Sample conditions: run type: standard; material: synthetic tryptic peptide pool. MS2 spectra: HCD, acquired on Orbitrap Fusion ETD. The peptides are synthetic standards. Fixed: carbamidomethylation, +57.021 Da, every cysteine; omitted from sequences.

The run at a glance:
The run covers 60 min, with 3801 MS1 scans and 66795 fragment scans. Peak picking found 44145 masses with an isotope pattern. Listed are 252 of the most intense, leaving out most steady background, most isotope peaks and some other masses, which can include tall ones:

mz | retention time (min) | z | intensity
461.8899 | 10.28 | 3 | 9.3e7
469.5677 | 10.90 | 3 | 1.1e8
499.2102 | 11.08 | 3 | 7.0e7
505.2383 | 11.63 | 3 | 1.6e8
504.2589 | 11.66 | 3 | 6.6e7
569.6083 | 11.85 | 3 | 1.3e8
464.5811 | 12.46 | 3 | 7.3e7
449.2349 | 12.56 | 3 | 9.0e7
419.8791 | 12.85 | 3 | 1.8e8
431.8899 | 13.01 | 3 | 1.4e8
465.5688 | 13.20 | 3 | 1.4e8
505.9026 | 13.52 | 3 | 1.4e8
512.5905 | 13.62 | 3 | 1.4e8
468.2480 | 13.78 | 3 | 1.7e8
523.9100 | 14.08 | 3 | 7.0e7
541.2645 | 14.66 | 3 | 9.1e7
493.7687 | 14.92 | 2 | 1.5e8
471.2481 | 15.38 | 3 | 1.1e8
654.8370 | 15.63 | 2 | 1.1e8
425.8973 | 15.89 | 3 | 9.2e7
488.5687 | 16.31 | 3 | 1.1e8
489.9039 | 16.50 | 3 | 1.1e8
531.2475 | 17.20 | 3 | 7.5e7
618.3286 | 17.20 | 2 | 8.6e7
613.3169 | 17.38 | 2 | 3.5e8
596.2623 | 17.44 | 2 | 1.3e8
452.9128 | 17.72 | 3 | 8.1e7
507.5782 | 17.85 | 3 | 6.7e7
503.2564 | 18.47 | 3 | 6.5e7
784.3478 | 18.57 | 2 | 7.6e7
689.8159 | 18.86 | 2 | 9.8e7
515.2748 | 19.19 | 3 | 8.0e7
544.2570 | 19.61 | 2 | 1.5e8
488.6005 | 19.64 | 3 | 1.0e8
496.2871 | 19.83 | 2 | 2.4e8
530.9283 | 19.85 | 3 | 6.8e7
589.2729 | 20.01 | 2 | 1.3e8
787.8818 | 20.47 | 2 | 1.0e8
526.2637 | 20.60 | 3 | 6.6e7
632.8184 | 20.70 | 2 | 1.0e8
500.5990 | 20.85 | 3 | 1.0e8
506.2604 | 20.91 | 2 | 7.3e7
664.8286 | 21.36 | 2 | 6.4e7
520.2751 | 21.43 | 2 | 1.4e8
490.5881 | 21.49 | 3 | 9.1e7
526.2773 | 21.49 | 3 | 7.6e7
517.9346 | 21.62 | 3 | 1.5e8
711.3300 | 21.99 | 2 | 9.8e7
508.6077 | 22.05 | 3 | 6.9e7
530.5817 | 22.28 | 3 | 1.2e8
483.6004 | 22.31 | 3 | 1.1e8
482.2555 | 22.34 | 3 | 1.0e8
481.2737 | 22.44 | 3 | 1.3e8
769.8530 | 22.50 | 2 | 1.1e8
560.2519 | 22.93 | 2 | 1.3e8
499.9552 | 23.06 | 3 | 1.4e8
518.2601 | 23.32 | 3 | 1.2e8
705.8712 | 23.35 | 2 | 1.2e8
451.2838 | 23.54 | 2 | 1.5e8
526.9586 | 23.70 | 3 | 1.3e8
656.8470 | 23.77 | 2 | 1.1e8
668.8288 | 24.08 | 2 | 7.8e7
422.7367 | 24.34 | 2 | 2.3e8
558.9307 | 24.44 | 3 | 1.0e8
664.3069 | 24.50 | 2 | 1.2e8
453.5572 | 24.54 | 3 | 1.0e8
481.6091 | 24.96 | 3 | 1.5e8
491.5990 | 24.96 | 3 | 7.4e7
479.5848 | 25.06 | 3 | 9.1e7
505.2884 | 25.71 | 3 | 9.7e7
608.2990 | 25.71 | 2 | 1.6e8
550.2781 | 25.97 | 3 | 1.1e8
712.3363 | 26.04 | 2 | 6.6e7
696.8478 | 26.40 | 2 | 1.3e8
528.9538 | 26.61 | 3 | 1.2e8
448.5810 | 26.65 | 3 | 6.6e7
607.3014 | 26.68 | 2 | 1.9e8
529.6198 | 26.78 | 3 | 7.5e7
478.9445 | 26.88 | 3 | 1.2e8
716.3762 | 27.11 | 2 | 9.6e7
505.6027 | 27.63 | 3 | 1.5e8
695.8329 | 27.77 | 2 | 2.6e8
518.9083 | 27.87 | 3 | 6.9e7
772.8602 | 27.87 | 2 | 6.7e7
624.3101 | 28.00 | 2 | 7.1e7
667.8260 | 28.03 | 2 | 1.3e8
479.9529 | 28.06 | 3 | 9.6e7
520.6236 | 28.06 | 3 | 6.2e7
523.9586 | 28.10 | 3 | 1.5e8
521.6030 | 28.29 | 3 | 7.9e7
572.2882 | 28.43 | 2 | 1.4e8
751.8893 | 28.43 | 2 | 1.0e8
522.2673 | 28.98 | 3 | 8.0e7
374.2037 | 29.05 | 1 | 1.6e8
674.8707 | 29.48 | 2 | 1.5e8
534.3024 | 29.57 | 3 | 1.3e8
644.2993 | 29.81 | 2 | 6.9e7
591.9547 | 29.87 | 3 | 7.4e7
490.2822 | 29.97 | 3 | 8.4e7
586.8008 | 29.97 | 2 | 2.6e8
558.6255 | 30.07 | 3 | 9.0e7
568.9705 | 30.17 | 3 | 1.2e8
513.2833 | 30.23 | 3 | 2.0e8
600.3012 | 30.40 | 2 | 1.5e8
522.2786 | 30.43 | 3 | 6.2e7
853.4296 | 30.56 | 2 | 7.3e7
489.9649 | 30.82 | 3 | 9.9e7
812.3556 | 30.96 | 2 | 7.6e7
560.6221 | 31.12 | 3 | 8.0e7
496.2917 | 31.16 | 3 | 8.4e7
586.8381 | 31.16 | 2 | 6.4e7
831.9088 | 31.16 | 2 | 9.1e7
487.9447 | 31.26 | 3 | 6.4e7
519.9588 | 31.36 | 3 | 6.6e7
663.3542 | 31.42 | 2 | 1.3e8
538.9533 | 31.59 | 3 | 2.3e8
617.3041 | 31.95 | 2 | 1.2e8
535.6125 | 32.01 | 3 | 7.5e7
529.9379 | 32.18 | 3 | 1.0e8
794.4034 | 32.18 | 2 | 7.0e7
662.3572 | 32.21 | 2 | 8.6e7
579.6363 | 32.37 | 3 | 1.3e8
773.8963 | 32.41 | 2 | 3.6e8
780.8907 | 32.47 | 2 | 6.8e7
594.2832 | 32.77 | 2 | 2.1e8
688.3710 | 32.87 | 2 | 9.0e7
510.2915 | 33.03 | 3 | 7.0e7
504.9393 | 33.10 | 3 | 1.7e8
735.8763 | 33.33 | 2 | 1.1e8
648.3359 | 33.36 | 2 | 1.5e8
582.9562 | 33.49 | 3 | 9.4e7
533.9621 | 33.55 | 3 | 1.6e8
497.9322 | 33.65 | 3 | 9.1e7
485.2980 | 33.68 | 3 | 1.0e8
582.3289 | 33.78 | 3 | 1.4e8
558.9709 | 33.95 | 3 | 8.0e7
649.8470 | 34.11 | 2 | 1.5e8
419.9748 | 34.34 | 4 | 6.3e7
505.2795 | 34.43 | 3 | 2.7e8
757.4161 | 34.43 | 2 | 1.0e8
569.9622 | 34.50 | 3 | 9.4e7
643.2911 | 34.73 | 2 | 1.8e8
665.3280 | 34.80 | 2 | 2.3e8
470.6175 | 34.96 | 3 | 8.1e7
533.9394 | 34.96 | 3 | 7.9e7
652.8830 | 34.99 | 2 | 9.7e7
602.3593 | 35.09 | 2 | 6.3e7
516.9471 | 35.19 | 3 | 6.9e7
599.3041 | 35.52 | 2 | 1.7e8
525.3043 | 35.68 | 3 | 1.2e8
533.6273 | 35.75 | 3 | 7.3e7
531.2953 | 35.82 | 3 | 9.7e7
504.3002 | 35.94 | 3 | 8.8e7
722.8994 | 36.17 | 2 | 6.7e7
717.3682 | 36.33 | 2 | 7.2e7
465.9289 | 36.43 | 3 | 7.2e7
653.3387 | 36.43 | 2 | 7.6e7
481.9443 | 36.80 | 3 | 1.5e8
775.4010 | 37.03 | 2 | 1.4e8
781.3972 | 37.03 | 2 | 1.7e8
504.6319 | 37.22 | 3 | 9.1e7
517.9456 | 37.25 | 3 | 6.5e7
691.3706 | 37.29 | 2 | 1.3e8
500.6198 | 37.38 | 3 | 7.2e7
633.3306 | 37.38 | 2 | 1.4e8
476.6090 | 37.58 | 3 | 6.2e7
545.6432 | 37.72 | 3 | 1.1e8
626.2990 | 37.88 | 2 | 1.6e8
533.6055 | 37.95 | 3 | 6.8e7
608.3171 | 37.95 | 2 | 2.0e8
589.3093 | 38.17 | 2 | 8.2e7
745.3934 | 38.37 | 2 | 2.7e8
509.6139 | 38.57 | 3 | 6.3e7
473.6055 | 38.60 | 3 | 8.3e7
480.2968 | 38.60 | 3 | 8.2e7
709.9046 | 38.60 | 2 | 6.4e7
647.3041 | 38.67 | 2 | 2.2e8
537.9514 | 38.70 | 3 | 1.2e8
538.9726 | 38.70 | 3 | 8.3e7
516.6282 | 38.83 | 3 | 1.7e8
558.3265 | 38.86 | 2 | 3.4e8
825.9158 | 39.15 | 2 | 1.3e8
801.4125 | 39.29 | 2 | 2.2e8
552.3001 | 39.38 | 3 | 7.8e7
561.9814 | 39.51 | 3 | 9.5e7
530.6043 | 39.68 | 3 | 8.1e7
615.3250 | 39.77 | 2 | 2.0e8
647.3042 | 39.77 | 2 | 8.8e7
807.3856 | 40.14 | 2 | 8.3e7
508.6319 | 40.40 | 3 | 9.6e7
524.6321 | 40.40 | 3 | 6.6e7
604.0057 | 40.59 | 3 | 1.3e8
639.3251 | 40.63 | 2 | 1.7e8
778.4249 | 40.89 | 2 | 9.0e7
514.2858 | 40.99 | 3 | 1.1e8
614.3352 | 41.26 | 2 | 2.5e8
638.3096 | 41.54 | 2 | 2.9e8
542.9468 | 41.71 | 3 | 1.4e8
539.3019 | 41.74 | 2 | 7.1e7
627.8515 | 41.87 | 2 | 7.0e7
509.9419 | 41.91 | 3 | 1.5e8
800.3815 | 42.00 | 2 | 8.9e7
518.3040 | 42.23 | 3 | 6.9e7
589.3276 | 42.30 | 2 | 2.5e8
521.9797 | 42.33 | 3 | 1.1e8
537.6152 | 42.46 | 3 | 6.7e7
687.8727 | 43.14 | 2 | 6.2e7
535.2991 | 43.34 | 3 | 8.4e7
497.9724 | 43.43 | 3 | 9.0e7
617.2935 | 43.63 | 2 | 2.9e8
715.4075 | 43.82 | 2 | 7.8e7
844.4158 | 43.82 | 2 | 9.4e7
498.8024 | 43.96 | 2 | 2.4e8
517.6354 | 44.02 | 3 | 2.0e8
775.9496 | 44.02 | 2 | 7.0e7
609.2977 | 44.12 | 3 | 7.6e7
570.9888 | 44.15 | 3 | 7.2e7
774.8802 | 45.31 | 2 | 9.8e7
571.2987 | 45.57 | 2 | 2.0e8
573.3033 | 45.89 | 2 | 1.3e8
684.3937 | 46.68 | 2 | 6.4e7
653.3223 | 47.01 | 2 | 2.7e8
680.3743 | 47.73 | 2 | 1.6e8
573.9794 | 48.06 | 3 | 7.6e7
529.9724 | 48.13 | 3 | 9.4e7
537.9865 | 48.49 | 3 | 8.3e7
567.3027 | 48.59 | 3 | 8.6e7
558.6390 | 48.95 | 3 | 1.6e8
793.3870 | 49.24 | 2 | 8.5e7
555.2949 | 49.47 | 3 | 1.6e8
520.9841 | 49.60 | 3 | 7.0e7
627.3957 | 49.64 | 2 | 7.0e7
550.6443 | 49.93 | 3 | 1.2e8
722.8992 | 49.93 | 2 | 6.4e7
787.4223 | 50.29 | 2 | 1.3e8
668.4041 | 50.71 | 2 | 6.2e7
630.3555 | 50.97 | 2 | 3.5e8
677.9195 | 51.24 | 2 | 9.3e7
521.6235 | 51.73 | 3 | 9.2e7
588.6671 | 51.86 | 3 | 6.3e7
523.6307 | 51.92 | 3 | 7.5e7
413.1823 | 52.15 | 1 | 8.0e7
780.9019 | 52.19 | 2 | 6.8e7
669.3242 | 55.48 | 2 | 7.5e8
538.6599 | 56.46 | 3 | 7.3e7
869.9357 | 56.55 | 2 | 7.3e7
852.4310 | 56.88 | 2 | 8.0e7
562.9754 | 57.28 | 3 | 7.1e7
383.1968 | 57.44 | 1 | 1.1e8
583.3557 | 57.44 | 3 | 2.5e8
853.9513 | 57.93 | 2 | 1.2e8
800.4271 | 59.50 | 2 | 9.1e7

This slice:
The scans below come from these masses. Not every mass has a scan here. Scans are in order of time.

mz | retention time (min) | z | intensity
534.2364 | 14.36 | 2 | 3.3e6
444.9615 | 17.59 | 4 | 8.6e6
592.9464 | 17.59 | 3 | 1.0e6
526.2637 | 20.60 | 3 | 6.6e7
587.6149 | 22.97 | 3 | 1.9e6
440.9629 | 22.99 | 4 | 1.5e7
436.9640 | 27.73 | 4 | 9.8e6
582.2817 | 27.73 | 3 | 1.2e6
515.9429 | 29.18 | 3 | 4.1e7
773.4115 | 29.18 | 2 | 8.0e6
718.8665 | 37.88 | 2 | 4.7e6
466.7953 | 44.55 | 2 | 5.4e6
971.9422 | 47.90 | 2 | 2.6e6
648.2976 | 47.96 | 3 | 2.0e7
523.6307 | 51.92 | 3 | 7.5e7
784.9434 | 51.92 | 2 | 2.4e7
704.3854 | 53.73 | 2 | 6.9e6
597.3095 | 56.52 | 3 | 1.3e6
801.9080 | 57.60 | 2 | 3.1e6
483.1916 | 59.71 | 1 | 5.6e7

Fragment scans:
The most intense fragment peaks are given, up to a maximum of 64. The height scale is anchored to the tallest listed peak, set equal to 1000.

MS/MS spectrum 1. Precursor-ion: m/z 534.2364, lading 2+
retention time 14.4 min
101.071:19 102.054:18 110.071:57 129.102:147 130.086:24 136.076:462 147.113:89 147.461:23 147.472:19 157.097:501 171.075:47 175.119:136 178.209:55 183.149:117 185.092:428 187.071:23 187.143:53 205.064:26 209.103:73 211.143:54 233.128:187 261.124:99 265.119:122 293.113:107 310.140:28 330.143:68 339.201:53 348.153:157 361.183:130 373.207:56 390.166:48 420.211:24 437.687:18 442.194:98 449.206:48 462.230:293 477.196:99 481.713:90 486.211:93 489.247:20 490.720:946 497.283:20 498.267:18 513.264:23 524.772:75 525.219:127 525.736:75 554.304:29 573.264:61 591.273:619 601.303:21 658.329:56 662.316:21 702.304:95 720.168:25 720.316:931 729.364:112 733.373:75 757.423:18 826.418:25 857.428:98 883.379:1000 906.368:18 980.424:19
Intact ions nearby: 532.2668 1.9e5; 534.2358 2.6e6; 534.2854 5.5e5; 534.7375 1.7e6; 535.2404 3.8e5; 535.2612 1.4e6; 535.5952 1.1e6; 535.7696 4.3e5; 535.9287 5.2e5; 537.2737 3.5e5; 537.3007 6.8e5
Peak annotations: 102.054 -> E immonium, 136.076 -> Y immonium, 157.097 -> a2, 175.119 -> y1, 185.092 -> b2, 187.071 -> int(GE), 233.128 -> int(PY-CO), 261.124 -> int(PY), 265.119 -> int(YE-CO), 293.113 -> int(YE), 330.143 -> b3-H2O, 348.153 -> b3, 361.183 -> y3, 390.166 -> int(PYE), 442.194 -> y7^2, 449.206 -> a4, 462.230 -> y4, 477.196 -> b4, 481.713 -> y8-H2O^2, 490.720 -> y8^2, 573.264 -> y5-H2O, 591.273 -> y5, 702.304 -> y6-H2O, 720.316 -> y6, 883.379 -> y7, 980.424 -> y8
What it could be:
- SPYEETGER, probability 99%

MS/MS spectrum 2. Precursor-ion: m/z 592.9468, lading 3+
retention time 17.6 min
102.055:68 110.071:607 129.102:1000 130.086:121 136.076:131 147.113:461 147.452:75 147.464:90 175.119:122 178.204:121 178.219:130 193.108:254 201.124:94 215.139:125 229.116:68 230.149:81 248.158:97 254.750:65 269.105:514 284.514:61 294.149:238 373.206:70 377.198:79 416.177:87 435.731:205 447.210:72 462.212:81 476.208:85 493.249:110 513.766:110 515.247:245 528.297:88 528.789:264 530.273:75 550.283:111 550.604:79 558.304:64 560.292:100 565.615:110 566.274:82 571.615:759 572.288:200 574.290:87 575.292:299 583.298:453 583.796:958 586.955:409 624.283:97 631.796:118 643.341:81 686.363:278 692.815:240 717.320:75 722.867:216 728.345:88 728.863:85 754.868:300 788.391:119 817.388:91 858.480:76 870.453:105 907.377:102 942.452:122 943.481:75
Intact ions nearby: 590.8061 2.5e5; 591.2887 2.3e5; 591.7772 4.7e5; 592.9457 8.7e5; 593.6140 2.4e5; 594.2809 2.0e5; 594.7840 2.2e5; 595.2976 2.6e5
Peak annotations: 110.071 -> H immonium, 129.102 -> y1-H2O, 130.086 -> y1-NH3, 147.113 -> y1, 230.149 -> y2-CH4SO, 269.105 -> b2, 294.149 -> y2, 377.198 -> b6-H2O^2, 416.177 -> b3, 435.731 -> b7^2, 493.249 -> b8^2, 515.247 -> b4, 530.273 -> y4, 571.615 -> p-CH4SO^3, 586.955 -> p-H2O^3, 624.283 -> b10^2, 631.796 -> y10^2, 643.341 -> b5, 692.815 -> b11^2, 722.867 -> y12-CH4SO^2, 728.345 -> y6-CH4SO, 754.868 -> y12^2, 870.453 -> b7, 907.377 -> y7
What it could be:
- HMFVKQVDM(+15.99)DHVM(+15.99)K, probability 99%

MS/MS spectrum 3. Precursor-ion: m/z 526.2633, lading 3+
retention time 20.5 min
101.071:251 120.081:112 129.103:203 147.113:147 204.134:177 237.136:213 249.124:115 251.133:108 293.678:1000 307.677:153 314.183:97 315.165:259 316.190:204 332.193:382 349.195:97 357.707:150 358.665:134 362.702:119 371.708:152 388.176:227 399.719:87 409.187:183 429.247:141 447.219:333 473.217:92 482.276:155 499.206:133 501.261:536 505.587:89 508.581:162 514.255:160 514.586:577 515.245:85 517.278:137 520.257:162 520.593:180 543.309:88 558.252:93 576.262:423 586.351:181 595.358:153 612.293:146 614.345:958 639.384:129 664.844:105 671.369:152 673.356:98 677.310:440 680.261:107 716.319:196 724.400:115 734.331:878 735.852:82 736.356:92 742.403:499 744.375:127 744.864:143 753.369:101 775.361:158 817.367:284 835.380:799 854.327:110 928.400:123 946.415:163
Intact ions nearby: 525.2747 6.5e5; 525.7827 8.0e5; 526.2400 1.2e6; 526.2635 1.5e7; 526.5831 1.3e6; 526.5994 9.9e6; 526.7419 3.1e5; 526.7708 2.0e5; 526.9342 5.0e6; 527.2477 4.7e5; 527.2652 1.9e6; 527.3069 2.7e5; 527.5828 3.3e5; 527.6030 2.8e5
Peak annotations: 101.071 -> Q immonium, 129.103 -> y1-H2O, 147.113 -> y1, 204.134 -> y2, 251.133 -> b4^2, 307.677 -> b5^2, 314.183 -> y3-H2O, 315.165 -> y3-NH3, 332.193 -> y3, 358.665 -> y7-H2O^2, 362.702 -> b6-H2O^2, 371.708 -> b6^2, 388.176 -> b3, 409.187 -> y8-H2O^2, 447.219 -> y4, 473.217 -> y9-H2O^2, 501.261 -> b4, 520.257 -> p-H2O^3, 520.593 -> p-NH3^3, 543.309 -> int(CRLL), 558.252 -> y5-H2O, 576.262 -> y5, 586.351 -> a5, 614.345 -> b5, 664.844 -> y12-NH3^2, 673.356 -> y12^2, 677.310 -> y6, 716.319 -> y7-H2O, 734.331 -> y7, 742.403 -> b6, 744.864 -> y13-NH3^2, 753.369 -> y13^2, 817.367 -> y8-H2O, 835.380 -> y8, 946.415 -> y9-NH3
What it could be:
- ACRLLQTGTEDQGK, probability 99%

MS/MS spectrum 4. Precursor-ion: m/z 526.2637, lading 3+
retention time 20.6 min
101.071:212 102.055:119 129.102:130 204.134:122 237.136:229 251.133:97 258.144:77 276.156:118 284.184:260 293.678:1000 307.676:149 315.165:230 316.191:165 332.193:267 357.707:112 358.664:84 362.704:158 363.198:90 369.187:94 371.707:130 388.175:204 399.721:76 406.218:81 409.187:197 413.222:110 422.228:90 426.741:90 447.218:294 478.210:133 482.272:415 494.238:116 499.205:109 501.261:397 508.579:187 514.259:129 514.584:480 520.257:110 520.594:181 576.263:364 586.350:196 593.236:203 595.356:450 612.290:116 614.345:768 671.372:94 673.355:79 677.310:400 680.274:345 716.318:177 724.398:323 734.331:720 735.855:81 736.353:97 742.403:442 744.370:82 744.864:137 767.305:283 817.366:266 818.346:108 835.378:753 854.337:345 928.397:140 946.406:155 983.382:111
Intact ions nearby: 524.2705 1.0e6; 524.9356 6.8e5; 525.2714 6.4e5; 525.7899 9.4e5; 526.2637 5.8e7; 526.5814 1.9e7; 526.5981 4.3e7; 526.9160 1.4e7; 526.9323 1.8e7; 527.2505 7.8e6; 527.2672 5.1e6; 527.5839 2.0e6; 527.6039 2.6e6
Same precursor as scan 3 and at about the same time. Recurring here: scan 3's y2, y3, y4, y5, y6, y7, y8 and y12^2.
Peak annotations: 101.071 -> Q immonium, 102.055 -> E immonium, 129.102 -> y1-H2O, 204.134 -> y2, 251.133 -> b4^2, 307.676 -> b5^2, 315.165 -> y3-NH3, 332.193 -> y3, 358.664 -> y7-H2O^2, 362.704 -> b6-H2O^2, 371.707 -> b6^2, 388.175 -> b3, 409.187 -> y8-H2O^2, 413.222 -> b7-H2O^2, 422.228 -> b7^2, 447.218 -> y4, 501.261 -> b4, 520.257 -> p-H2O^3, 520.594 -> p-H2O^3 13C, 576.263 -> y5, 586.350 -> a5, 614.345 -> b5, 673.355 -> y12^2, 677.310 -> y6, 716.318 -> y7-H2O, 724.398 -> b6-H2O, 734.331 -> y7, 742.403 -> b6, 744.370 -> y13-H2O^2, 744.864 -> y13-NH3^2, 817.366 -> y8-H2O, 818.346 -> y8-NH3, 835.378 -> y8, 946.406 -> y9-NH3
What it could be:
- ACRLLQTGTEDQGK, probability 99%

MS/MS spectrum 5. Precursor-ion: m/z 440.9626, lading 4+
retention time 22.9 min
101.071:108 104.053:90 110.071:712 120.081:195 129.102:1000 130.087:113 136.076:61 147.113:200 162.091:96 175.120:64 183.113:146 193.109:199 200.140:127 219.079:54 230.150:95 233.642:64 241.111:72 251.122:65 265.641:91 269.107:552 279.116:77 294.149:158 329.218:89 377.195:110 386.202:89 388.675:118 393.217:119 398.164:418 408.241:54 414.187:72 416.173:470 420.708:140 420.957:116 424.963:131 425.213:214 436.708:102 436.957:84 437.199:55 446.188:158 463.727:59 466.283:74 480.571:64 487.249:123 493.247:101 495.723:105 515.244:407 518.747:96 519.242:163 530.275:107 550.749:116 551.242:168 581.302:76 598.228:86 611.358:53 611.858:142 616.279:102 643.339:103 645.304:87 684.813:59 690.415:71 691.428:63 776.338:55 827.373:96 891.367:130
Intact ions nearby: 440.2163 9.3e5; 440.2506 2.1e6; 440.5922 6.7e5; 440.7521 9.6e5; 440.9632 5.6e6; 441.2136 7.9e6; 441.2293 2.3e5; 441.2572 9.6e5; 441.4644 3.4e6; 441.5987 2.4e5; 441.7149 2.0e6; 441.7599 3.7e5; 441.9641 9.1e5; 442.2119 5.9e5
Relative to scan 2, the neutral mass is about 16.00 Da lighter. Shared peaks include scan 2's b2, b3, b4, b5, b8^2, y1, y2 and y4. Shifted by that mass, divided by the ion's charge: that scan's b10^2 to 616.279, b11^2 to 684.813, y7 to 891.367.
Peak annotations: 101.071 -> Q immonium, 104.053 -> M immonium, 110.071 -> H immonium, 120.081 -> F immonium, 129.102 -> y1-H2O, 130.087 -> y1-NH3, 147.113 -> y1, 230.150 -> y2-CH4SO, 233.642 -> y4-CH4SO^2, 241.111 -> a2, 251.122 -> int(MF-CO), 265.641 -> y4^2, 269.107 -> b2, 279.116 -> int(MF), 294.149 -> y2, 329.218 -> y3-CH4SO, 377.195 -> b6-H2O^2, 386.202 -> b6^2, 388.675 -> y6^2, 393.217 -> y3, 398.164 -> b3-H2O, 414.187 -> y7-CH4SO^2, 416.173 -> b3, 424.963 -> p-CH4SO^4, 425.213 -> p-CH4SO^4 13C, 436.708 -> p-NH3^4, 436.957 -> p-NH3^4 13C, 446.188 -> y7^2, 463.727 -> y8-CH4SO^2, 466.283 -> y4-CH4SO, 487.249 -> a4, 493.247 -> b8^2, 495.723 -> y8^2, 515.244 -> b4, 530.275 -> y4, 550.749 -> y9-H2O^2, 551.242 -> y9-NH3^2, 581.302 -> y5-CH4SO, 616.279 -> b10^2, 643.339 -> b5, 645.304 -> y5, 684.813 -> b11^2, 776.338 -> y6, 827.373 -> y7-CH4SO, 891.367 -> y7
What it could be:
- HMFVKQVDMDHVM(+15.99)K, probability 99%

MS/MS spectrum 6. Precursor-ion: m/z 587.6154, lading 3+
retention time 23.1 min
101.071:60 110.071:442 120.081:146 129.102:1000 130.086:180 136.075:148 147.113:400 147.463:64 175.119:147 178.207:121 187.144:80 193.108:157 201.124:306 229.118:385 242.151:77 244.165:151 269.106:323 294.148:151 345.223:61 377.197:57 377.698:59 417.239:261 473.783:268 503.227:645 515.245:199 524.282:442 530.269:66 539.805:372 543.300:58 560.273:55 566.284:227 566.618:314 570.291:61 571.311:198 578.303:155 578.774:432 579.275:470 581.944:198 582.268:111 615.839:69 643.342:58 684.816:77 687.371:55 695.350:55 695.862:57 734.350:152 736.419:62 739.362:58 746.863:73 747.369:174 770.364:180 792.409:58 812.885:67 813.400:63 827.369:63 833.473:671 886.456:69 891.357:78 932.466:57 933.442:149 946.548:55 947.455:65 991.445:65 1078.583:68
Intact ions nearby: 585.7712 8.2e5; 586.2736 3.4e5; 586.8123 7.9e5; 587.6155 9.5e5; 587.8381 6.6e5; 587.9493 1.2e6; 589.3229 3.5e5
The same neutral mass as scan 5, at another charge and at about the same time. The peaks in common include that scan's b2, b4, b5, b11^2, y1, y2, y4 and y7.
Peak annotations: 101.071 -> Q immonium, 110.071 -> H immonium, 120.081 -> F immonium, 129.102 -> y1-H2O, 130.086 -> y1-NH3, 147.113 -> y1, 269.106 -> b2, 294.148 -> y2, 377.197 -> b6-H2O^2, 377.698 -> b6-NH3^2, 515.245 -> b4, 530.269 -> y4, 566.284 -> p-CH4SO^3, 566.618 -> p-CH4SO^3 13C, 581.944 -> p-NH3^3, 582.268 -> p-NH3^3 13C, 643.342 -> b5, 684.816 -> b11^2, 734.350 -> b12^2, 746.863 -> y12^2, 827.369 -> y7-CH4SO, 891.357 -> y7
What it could be:
- HMFVKQVDMDHVM(+15.99)K, probability 99%

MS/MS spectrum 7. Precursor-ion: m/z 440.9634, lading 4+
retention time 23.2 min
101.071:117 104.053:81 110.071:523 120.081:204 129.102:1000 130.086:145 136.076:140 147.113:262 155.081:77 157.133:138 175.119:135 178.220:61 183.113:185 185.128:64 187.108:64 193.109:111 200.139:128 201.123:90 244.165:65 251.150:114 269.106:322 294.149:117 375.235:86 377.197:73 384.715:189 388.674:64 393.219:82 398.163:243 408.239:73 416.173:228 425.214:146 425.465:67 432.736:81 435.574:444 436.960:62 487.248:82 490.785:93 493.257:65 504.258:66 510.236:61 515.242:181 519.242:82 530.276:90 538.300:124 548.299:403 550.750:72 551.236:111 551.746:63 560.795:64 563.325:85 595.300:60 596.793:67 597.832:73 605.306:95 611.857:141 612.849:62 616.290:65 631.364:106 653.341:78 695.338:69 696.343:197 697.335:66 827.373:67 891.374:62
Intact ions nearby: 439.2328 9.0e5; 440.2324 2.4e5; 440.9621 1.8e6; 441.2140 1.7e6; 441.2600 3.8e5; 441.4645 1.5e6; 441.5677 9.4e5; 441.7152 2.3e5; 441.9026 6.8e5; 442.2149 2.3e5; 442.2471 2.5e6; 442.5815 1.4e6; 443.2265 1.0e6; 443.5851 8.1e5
Same neutral mass as scan 6, at another charge and at about the same time. Recurring here: scan 6's b2, b4, y1, y2, y4 and y7.
Peak annotations: 101.071 -> Q immonium, 104.053 -> M immonium, 110.071 -> H immonium, 120.081 -> F immonium, 129.102 -> y1-H2O, 130.086 -> y1-NH3, 147.113 -> y1, 269.106 -> b2, 294.149 -> y2, 375.235 -> int(FVK), 377.197 -> b6-H2O^2, 388.674 -> y6^2, 393.219 -> y3, 398.163 -> b3-H2O, 416.173 -> b3, 487.248 -> a4, 493.257 -> b8^2, 515.242 -> b4, 530.276 -> y4, 550.750 -> y9-H2O^2, 551.236 -> y9-NH3^2, 551.746 -> y9-NH3^2 13C, 616.290 -> b10^2, 827.373 -> y7-CH4SO, 891.374 -> y7
What it could be:
- HMFVKQVDMDHVM(+15.99)K, probability 99%

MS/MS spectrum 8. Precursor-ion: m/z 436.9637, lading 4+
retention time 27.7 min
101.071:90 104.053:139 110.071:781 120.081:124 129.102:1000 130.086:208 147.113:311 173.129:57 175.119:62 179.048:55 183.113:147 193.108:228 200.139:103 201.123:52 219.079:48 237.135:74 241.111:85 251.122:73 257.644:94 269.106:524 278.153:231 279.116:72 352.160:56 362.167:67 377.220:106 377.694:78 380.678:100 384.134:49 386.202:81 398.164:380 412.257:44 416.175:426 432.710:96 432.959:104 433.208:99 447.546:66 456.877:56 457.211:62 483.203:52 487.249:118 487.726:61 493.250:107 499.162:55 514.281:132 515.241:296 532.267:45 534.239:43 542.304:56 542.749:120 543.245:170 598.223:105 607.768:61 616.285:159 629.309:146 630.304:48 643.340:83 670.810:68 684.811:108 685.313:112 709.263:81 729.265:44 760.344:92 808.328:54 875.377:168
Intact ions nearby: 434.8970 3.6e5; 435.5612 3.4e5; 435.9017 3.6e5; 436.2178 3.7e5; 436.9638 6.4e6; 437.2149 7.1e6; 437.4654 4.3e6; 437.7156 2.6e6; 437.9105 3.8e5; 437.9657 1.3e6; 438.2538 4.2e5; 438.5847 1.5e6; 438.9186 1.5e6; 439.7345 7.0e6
Against scan 5, the neutral mass is about 16.00 Da lighter. Shared peaks include scan 5's b3, b4, b5, b6^2, b8^2, b10^2, b11^2 and y1. Moved by the same mass, divided by the ion's charge: scan 5's y2 to 278.153, y3 to 377.220, y4 to 514.281, y4^2 to 257.644, y5 to 629.309.
Peak annotations: 101.071 -> Q immonium, 104.053 -> M immonium, 110.071 -> H immonium, 120.081 -> F immonium, 129.102 -> y1-H2O, 130.086 -> y1-NH3, 147.113 -> y1, 237.135 -> int(HV), 241.111 -> a2, 251.122 -> int(MF-CO), 257.644 -> y4^2, 269.106 -> b2, 278.153 -> y2, 279.116 -> int(MF), 352.160 -> int(DHV), 377.220 -> y3, 377.694 -> b6-NH3^2, 380.678 -> y6^2, 384.134 -> int(MDH), 386.202 -> b6^2, 398.164 -> b3-H2O, 416.175 -> b3, 432.710 -> p-NH3^4, 432.959 -> p-NH3^4 13C, 433.208 -> p-NH3^4 13C2, 456.877 -> b11^3, 457.211 -> b11^3 13C, 483.203 -> int(MDHV), 487.249 -> a4, 487.726 -> y8^2, 493.250 -> b8^2, 499.162 -> int(DMDH), 514.281 -> y4, 515.241 -> b4, 542.749 -> y9-H2O^2, 543.245 -> y9-NH3^2, 607.768 -> b10-NH3^2, 616.285 -> b10^2, 629.309 -> y5, 630.304 -> y5 13C, 643.340 -> b5, 684.811 -> b11^2, 685.313 -> b11^2 13C, 760.344 -> y6, 875.377 -> y7
What it could be:
- HMFVKQVDMDHVMK, probability 99%

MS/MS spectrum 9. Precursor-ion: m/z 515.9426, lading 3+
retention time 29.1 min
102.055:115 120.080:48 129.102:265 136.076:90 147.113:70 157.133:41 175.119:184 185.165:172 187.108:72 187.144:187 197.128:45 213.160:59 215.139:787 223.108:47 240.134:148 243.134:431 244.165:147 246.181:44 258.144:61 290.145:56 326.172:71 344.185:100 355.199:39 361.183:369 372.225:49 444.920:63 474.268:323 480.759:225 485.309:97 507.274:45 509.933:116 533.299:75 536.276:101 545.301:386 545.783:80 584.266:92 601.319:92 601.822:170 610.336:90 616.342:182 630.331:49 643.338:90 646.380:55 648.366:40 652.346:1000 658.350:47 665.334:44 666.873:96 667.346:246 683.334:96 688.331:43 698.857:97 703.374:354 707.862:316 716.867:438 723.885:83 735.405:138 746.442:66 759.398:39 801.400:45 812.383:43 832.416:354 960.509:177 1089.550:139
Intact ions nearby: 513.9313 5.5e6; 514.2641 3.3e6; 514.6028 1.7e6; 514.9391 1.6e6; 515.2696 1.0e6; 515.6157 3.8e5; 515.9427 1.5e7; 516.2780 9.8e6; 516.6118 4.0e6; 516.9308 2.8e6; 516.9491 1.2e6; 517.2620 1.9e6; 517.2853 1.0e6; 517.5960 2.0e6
Peak annotations: 102.055 -> E immonium, 175.119 -> y1, 215.139 -> a2, 240.134 -> int(EK-H2O), 243.134 -> b2, 258.144 -> int(EK), 290.145 -> y2, 326.172 -> b3-H2O, 344.185 -> b3, 361.183 -> y3, 474.268 -> y4, 480.759 -> y9^2, 509.933 -> p-H2O^3, 536.276 -> y10-H2O^2, 545.301 -> y5, 601.822 -> y11^2, 616.342 -> y6, 643.338 -> y12-H2O^2, 652.346 -> y12^2, 703.374 -> y7, 707.862 -> y13-H2O^2, 716.867 -> y13^2, 832.416 -> y8, 960.509 -> y9, 1089.550 -> y10
What it could be:
- IETLEKESAALADR, probability 99%

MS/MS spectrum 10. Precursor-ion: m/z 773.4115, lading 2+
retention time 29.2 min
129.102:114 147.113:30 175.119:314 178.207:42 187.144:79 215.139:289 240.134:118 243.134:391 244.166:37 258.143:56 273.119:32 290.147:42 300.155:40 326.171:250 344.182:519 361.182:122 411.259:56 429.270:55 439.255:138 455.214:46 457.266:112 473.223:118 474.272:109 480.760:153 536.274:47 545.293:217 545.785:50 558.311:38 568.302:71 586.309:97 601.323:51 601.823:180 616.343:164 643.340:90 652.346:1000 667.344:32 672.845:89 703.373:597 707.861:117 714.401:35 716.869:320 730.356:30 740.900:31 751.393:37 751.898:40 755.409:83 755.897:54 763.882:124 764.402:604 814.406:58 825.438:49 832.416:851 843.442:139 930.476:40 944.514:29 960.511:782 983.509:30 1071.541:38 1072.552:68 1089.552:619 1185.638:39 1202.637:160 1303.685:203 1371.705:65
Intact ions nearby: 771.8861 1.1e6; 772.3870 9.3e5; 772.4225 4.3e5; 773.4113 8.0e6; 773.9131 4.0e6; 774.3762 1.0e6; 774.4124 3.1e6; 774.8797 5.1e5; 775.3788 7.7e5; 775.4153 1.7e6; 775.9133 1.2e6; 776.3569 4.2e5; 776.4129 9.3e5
The same neutral mass as scan 9, in a different charge state and at about the same time. Recurring here: that scan's y7, y8, y9, y9^2, y10, y11^2, y12^2 and y13^2.
Peak annotations: 175.119 -> y1, 215.139 -> a2, 240.134 -> int(EK-H2O), 243.134 -> b2, 258.143 -> int(EK), 273.119 -> y2-NH3, 290.147 -> y2, 300.155 -> int(LAD), 326.171 -> b3-H2O, 344.182 -> b3, 361.182 -> y3, 429.270 -> a4, 439.255 -> b4-H2O, 457.266 -> b4, 473.223 -> int(ETLE), 474.272 -> y4, 480.760 -> y9^2, 536.274 -> y10-H2O^2, 558.311 -> a5, 568.302 -> b5-H2O, 586.309 -> b5, 601.823 -> y11^2, 616.343 -> y6, 643.340 -> y12-H2O^2, 652.346 -> y12^2, 703.373 -> y7, 707.861 -> y13-H2O^2, 714.401 -> b6, 716.869 -> y13^2, 764.402 -> p-H2O^2, 814.406 -> y8-H2O, 825.438 -> b7-H2O, 832.416 -> y8, 843.442 -> b7, 930.476 -> b8, 960.511 -> y9, 983.509 -> b9-H2O, 1071.541 -> y10-H2O, 1072.552 -> b10, 1089.552 -> y10, 1185.638 -> b11, 1202.637 -> y11, 1303.685 -> y12, 1371.705 -> b13
What it could be:
- IETLEKESAALADR, probability 99%

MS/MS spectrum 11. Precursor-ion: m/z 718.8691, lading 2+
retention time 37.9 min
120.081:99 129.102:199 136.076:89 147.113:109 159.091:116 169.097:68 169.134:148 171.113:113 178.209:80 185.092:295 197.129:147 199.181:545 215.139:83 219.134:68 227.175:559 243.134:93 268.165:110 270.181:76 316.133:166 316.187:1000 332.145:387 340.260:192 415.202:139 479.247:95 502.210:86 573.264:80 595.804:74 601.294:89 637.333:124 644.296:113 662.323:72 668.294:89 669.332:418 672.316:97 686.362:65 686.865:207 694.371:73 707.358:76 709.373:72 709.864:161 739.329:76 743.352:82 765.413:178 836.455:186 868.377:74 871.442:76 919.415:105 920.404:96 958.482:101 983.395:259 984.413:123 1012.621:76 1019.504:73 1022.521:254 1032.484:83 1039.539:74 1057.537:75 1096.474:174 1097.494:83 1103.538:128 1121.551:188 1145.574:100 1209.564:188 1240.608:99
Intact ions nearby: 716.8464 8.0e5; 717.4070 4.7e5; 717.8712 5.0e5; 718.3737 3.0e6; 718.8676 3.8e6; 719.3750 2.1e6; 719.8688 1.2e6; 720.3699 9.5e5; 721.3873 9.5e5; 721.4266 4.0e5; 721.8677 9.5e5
Peak annotations: 136.076 -> Y immonium, 159.091 -> W immonium, 169.097 -> int(PA), 169.134 -> a2, 185.092 -> int(PS), 197.129 -> b2, 219.134 -> y2, 268.165 -> b3, 316.133 -> int(PAM(+15.99)), 316.187 -> y3, 415.202 -> b4, 479.247 -> y4, 502.210 -> int(PAM(+15.99)W), 601.294 -> b5, 637.333 -> y12-CH4SO^2, 669.332 -> y12^2, 672.316 -> b6, 686.865 -> p-CH4SO^2, 694.371 -> y6, 709.864 -> p-H2O^2, 743.352 -> b7, 765.413 -> y7, 836.455 -> y8, 871.442 -> b8, 958.482 -> b9, 1022.521 -> y9, 1057.537 -> b10-CH4SO, 1103.538 -> b10-H2O, 1121.551 -> b10, 1240.608 -> y11
What it could be:
- VPAM(+15.99)WAAKSYPSL, probability 99%

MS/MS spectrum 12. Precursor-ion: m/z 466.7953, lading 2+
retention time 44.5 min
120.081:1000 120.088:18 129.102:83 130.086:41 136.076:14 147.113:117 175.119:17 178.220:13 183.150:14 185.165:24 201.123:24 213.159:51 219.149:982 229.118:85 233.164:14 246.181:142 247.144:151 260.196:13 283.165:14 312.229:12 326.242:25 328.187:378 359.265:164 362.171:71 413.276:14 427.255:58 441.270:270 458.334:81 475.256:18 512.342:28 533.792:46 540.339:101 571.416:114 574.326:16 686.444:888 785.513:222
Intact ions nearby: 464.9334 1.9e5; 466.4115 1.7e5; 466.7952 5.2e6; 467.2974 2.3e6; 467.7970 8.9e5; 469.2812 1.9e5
Peak annotations: 120.081 -> F immonium, 129.102 -> y1-H2O, 130.086 -> y1-NH3, 147.113 -> y1, 185.165 -> int(LV-CO), 201.123 -> int(DL-CO), 213.159 -> int(LV), 219.149 -> a2, 229.118 -> int(DL), 246.181 -> y2, 247.144 -> b2, 312.229 -> int(VLV), 326.242 -> int(LVL), 328.187 -> int(VDL), 359.265 -> y3, 362.171 -> b3, 427.255 -> int(VDLV), 441.270 -> int(DLVL), 458.334 -> y4, 475.256 -> b4, 571.416 -> y5, 574.326 -> b5, 686.444 -> y6, 785.513 -> y7
What it could be:
- FVDLVLVK, probability 99%

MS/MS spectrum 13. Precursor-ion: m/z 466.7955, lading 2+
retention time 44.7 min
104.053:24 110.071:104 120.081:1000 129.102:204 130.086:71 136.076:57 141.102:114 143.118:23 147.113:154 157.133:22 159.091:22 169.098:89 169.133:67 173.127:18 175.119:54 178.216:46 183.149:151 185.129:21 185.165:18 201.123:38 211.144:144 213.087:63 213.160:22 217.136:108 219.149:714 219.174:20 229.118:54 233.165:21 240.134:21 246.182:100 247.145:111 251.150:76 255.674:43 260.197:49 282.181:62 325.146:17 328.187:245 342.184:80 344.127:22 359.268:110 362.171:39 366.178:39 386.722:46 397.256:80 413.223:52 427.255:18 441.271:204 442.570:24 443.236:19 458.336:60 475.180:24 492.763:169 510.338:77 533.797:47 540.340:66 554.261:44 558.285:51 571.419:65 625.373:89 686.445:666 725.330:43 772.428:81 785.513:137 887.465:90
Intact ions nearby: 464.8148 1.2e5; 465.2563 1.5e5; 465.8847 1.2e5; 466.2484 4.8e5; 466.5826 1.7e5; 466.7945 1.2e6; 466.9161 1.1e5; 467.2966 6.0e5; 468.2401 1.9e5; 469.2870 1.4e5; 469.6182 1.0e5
The same precursor as scan 12 and at about the same time. Shared peaks include that scan's b3, y1, y2, y3, y4, y5, y6 and y7.
Peak annotations: 120.081 -> F immonium, 129.102 -> y1-H2O, 130.086 -> y1-NH3, 147.113 -> y1, 185.165 -> int(LV-CO), 201.123 -> int(DL-CO), 213.160 -> int(LV), 219.149 -> a2, 229.118 -> int(DL), 246.182 -> y2, 247.145 -> b2, 328.187 -> int(VDL), 359.268 -> y3, 362.171 -> b3, 427.255 -> int(VDLV), 441.271 -> int(DLVL), 458.336 -> y4, 571.419 -> y5, 686.445 -> y6, 785.513 -> y7
What it could be:
- FVDLVLVK, probability 99%

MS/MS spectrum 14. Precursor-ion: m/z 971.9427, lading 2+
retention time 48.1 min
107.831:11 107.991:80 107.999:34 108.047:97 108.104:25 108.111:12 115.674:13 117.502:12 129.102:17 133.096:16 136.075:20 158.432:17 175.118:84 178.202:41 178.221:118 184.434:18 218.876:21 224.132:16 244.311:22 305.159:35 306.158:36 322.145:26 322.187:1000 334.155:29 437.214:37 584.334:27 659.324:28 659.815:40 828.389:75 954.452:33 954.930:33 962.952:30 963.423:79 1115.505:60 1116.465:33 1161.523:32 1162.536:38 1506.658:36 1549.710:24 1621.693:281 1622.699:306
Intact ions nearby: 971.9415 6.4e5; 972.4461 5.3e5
Peak annotations: 136.075 -> Y immonium, 175.118 -> y1, 305.159 -> y2-NH3, 306.158 -> a2, 322.187 -> y2, 334.155 -> b2, 437.214 -> y3, 828.389 -> y6, 963.423 -> p-NH3^2, 1115.505 -> b8, 1161.523 -> y9, 1162.536 -> y9 13C, 1506.658 -> b11, 1621.693 -> b12, 1622.699 -> b12 13C
What it could be:
- WFYERFGEYVEDFR, probability 99%

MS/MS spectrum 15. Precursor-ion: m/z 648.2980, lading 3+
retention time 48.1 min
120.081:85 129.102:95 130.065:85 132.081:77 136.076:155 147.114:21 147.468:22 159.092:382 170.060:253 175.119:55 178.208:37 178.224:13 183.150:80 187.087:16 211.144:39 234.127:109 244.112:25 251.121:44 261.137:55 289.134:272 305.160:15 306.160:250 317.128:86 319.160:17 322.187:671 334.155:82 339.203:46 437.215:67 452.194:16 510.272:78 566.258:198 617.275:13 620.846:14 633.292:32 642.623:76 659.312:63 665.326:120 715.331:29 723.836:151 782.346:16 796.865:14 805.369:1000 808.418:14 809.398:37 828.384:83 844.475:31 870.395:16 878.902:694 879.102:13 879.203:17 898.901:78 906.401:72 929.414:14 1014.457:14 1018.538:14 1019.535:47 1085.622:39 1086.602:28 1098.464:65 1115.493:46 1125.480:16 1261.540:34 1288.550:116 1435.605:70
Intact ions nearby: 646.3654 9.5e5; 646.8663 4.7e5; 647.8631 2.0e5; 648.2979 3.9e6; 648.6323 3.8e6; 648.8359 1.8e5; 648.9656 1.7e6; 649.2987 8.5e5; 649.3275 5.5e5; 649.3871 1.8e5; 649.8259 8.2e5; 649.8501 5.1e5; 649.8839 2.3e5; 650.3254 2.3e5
The same neutral mass as scan 14, at another charge and at about the same time. The peaks in common include that scan's b2, b8, y1, y2, y3 and y6.
Peak annotations: 120.081 -> F immonium, 136.076 -> Y immonium, 159.092 -> W immonium, 175.119 -> y1, 305.160 -> y2-NH3, 306.160 -> a2, 322.187 -> y2, 334.155 -> b2, 437.215 -> y3, 566.258 -> y4, 642.623 -> p-NH3^3, 659.312 -> y10^2, 665.326 -> y5, 715.331 -> y11-NH3^2, 723.836 -> y11^2, 805.369 -> y12^2, 828.384 -> y6, 870.395 -> y13-NH3^2, 878.902 -> y13^2, 1014.457 -> y8, 1098.464 -> b8-NH3, 1115.493 -> b8, 1261.540 -> b9-NH3
What it could be:
- WFYERFGEYVEDFR, probability 99%

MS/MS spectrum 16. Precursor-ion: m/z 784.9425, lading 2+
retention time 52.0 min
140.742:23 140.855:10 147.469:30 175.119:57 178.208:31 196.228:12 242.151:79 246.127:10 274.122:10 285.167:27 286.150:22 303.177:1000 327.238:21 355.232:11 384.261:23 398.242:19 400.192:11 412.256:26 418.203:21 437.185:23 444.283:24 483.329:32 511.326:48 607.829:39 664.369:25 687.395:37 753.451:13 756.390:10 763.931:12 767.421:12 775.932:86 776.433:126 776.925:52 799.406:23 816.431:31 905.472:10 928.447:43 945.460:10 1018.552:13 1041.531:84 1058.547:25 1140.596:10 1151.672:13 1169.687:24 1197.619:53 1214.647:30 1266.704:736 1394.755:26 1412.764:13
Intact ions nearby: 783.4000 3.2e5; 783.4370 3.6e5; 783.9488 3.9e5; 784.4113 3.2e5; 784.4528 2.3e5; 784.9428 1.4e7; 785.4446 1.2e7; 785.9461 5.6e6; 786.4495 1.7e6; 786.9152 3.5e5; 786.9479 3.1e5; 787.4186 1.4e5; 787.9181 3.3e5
Peak annotations: 175.119 -> y1, 242.151 -> b3, 285.167 -> y2-H2O, 286.150 -> y2-NH3, 303.177 -> y2, 327.238 -> a4, 355.232 -> b4, 384.261 -> a5, 400.192 -> y3-H2O, 412.256 -> b5, 418.203 -> y3, 483.329 -> a6, 511.326 -> b6, 607.829 -> y10^2, 664.369 -> y11^2, 687.395 -> y5, 753.451 -> b8, 775.932 -> p-H2O^2, 776.433 -> p-NH3^2, 776.925 -> p-NH3^2 13C, 799.406 -> y6-NH3, 816.431 -> y6, 928.447 -> y7-NH3, 945.460 -> y7, 1041.531 -> y8-NH3, 1058.547 -> y8, 1140.596 -> y9-NH3, 1151.672 -> b11, 1197.619 -> y10-NH3, 1214.647 -> y10, 1266.704 -> b12, 1394.755 -> b13
What it could be:
- AGLLGVLEELRDQR, probability 99%

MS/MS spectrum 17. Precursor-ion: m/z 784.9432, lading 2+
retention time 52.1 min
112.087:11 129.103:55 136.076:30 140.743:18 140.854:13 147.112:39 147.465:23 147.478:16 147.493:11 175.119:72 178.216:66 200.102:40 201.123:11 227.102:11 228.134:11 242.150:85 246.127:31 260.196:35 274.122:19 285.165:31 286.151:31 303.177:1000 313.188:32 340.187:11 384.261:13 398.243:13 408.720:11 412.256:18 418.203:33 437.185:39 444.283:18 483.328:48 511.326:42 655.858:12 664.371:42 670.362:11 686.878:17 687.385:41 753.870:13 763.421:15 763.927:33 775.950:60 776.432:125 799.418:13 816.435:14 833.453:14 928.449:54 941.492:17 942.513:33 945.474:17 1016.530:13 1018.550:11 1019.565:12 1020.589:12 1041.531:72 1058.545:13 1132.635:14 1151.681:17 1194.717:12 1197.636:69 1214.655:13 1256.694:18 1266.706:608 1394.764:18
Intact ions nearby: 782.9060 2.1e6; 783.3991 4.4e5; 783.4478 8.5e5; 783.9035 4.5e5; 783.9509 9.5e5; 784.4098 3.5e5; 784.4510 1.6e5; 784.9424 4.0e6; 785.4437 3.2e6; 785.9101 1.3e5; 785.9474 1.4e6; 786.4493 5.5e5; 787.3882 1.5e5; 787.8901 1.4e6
Same precursor as scan 16 and at about the same time. Recurring here: scan 16's y1, y2, y3, y5, y6, y7, y10 and y11^2.
Peak annotations: 112.087 -> R-NH3 immonium, 175.119 -> y1, 242.150 -> b3, 285.165 -> y2-H2O, 286.151 -> y2-NH3, 303.177 -> y2, 384.261 -> a5, 412.256 -> b5, 418.203 -> y3, 483.328 -> a6, 511.326 -> b6, 655.858 -> y11-NH3^2, 664.371 -> y11^2, 670.362 -> y5-NH3, 687.385 -> y5, 776.432 -> p-NH3^2, 816.435 -> y6, 928.449 -> y7-NH3, 945.474 -> y7, 1041.531 -> y8-NH3, 1151.681 -> b11, 1214.655 -> y10, 1266.706 -> b12, 1394.764 -> b13
What it could be:
- AGLLGVLEELRDQR, probability 99%

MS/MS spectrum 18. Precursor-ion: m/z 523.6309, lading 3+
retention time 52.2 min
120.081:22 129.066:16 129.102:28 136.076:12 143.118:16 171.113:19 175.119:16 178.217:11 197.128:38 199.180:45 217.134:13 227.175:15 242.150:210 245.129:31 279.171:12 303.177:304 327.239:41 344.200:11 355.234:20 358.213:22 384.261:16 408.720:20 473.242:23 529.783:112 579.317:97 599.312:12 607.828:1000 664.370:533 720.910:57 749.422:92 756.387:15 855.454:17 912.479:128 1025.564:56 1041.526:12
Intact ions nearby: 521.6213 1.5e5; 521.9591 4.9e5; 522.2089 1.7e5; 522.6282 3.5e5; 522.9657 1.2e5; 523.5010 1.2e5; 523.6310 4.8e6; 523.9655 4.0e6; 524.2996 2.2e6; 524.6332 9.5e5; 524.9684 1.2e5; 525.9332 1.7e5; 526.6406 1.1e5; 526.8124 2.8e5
Same neutral mass as scan 16, at another charge and at about the same time. Shared peaks include that scan's b3, b4, y1, y2, y10^2 and y11^2.
Peak annotations: 129.066 -> b2, 143.118 -> int(GL-CO), 171.113 -> int(GL), 175.119 -> y1, 199.180 -> int(LL-CO), 227.175 -> int(LL), 242.150 -> b3, 303.177 -> y2, 327.239 -> a4, 344.200 -> y5^2, 355.234 -> b4, 408.720 -> y6^2, 473.242 -> y7^2, 529.783 -> y8^2, 579.317 -> y9^2, 599.312 -> y10-NH3^2, 607.828 -> y10^2, 664.370 -> y11^2, 720.910 -> y12^2, 749.422 -> y13^2, 1041.526 -> y8-NH3
What it could be:
- AGLLGVLEELRDQR, probability 99%

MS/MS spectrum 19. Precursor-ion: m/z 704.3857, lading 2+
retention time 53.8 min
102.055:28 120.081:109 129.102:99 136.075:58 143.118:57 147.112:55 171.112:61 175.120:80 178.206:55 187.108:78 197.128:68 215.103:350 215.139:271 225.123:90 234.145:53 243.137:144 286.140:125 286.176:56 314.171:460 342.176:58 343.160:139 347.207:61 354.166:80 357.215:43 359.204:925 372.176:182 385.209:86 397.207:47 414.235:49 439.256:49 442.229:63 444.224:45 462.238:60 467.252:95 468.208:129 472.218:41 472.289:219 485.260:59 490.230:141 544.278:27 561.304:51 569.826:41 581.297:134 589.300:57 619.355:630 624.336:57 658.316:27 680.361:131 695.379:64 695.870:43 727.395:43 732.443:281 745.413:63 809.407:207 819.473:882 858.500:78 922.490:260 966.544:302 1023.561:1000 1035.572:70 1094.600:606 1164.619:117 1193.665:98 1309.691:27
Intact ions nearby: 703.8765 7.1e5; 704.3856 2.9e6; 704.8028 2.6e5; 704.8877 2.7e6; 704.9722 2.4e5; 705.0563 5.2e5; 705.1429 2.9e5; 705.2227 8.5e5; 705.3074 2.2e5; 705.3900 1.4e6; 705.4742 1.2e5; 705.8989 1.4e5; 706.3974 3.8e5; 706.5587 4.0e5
Peak annotations: 120.081 -> F immonium, 143.118 -> int(VA-CO), 171.112 -> int(VA), 175.120 -> y1, 187.108 -> a2, 215.103 -> b2, 286.140 -> int(DVA), 286.176 -> a3, 314.171 -> b3, 342.176 -> y3-NH3, 343.160 -> int(DVAG), 357.215 -> a4, 359.204 -> y3, 385.209 -> b4, 414.235 -> a5, 442.229 -> b5, 472.289 -> y4, 561.304 -> a6, 589.300 -> b6, 619.355 -> y5, 658.316 -> b7-H2O, 695.379 -> p-H2O^2, 695.870 -> p-NH3^2, 732.443 -> y6, 819.473 -> y7, 966.544 -> y8, 1023.561 -> y9, 1094.600 -> y10, 1193.665 -> y11
What it could be:
- VDVAGFSIFIPSR, probability 99%

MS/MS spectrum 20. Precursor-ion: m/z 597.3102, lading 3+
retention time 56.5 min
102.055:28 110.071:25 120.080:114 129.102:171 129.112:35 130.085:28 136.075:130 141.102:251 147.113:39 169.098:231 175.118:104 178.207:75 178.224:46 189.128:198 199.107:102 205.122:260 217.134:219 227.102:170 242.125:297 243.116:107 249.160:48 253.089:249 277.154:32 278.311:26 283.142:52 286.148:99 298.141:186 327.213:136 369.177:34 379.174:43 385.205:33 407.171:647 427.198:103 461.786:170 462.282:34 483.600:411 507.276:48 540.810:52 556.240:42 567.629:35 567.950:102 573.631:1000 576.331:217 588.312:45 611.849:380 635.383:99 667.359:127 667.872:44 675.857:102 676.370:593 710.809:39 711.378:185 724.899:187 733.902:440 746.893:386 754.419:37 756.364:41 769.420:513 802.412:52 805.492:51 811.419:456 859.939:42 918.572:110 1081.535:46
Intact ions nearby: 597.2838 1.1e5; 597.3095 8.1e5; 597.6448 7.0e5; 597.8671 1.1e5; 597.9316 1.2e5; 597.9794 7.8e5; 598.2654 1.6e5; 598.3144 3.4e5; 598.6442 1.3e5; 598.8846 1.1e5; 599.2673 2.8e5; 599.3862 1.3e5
Peak annotations: no assignments
What it could be: no peptide assigned

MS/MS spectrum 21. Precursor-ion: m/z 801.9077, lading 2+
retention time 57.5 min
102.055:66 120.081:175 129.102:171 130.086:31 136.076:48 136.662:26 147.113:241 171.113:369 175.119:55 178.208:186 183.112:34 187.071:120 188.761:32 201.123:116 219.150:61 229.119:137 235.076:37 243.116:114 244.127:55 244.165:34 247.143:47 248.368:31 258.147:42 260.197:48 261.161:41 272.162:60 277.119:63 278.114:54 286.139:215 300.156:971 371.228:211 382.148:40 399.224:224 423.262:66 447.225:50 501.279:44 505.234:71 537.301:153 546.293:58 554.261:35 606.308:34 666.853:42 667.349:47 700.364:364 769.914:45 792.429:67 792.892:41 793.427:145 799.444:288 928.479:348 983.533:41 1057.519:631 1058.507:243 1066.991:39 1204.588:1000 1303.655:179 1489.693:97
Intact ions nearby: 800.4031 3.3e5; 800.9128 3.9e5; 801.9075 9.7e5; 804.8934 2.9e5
Peak annotations: 102.055 -> a1, 171.113 -> int(LG), 201.123 -> y2-H2O, 229.119 -> int(VE), 272.162 -> a3, 300.156 -> b3, 371.228 -> a4, 399.224 -> b4, 769.914 -> p-CH4SO^2, 1204.588 -> y11, 1303.655 -> y12
What it could be:
- ELGVM(+15.99)QPGQTVVELS, probability 25%
- EGIVIPECAPGGLYK, probability 15%
Different peptides fit this precursor.

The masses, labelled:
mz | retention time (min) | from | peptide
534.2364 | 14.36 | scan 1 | SPYEETGER
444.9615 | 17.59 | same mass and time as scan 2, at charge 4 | HMFVKQVDM(+15.99)DHVM(+15.99)K
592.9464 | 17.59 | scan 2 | HMFVKQVDM(+15.99)DHVM(+15.99)K
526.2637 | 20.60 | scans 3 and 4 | ACRLLQTGTEDQGK
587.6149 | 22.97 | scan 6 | HMFVKQVDMDHVM(+15.99)K
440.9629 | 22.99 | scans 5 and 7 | HMFVKQVDMDHVM(+15.99)K
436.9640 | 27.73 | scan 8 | HMFVKQVDMDHVMK
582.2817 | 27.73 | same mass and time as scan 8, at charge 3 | HMFVKQVDMDHVMK
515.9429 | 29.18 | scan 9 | IETLEKESAALADR
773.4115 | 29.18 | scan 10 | IETLEKESAALADR
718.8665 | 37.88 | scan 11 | VPAM(+15.99)WAAKSYPSL
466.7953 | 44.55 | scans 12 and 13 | FVDLVLVK
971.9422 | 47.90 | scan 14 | WFYERFGEYVEDFR
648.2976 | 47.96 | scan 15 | WFYERFGEYVEDFR
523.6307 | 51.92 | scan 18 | AGLLGVLEELRDQR
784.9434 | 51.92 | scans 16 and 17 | AGLLGVLEELRDQR
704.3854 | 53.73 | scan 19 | VDVAGFSIFIPSR
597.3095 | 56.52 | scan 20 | unassigned
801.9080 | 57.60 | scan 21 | ELGVM(+15.99)QPGQTVVELS (only a guess)
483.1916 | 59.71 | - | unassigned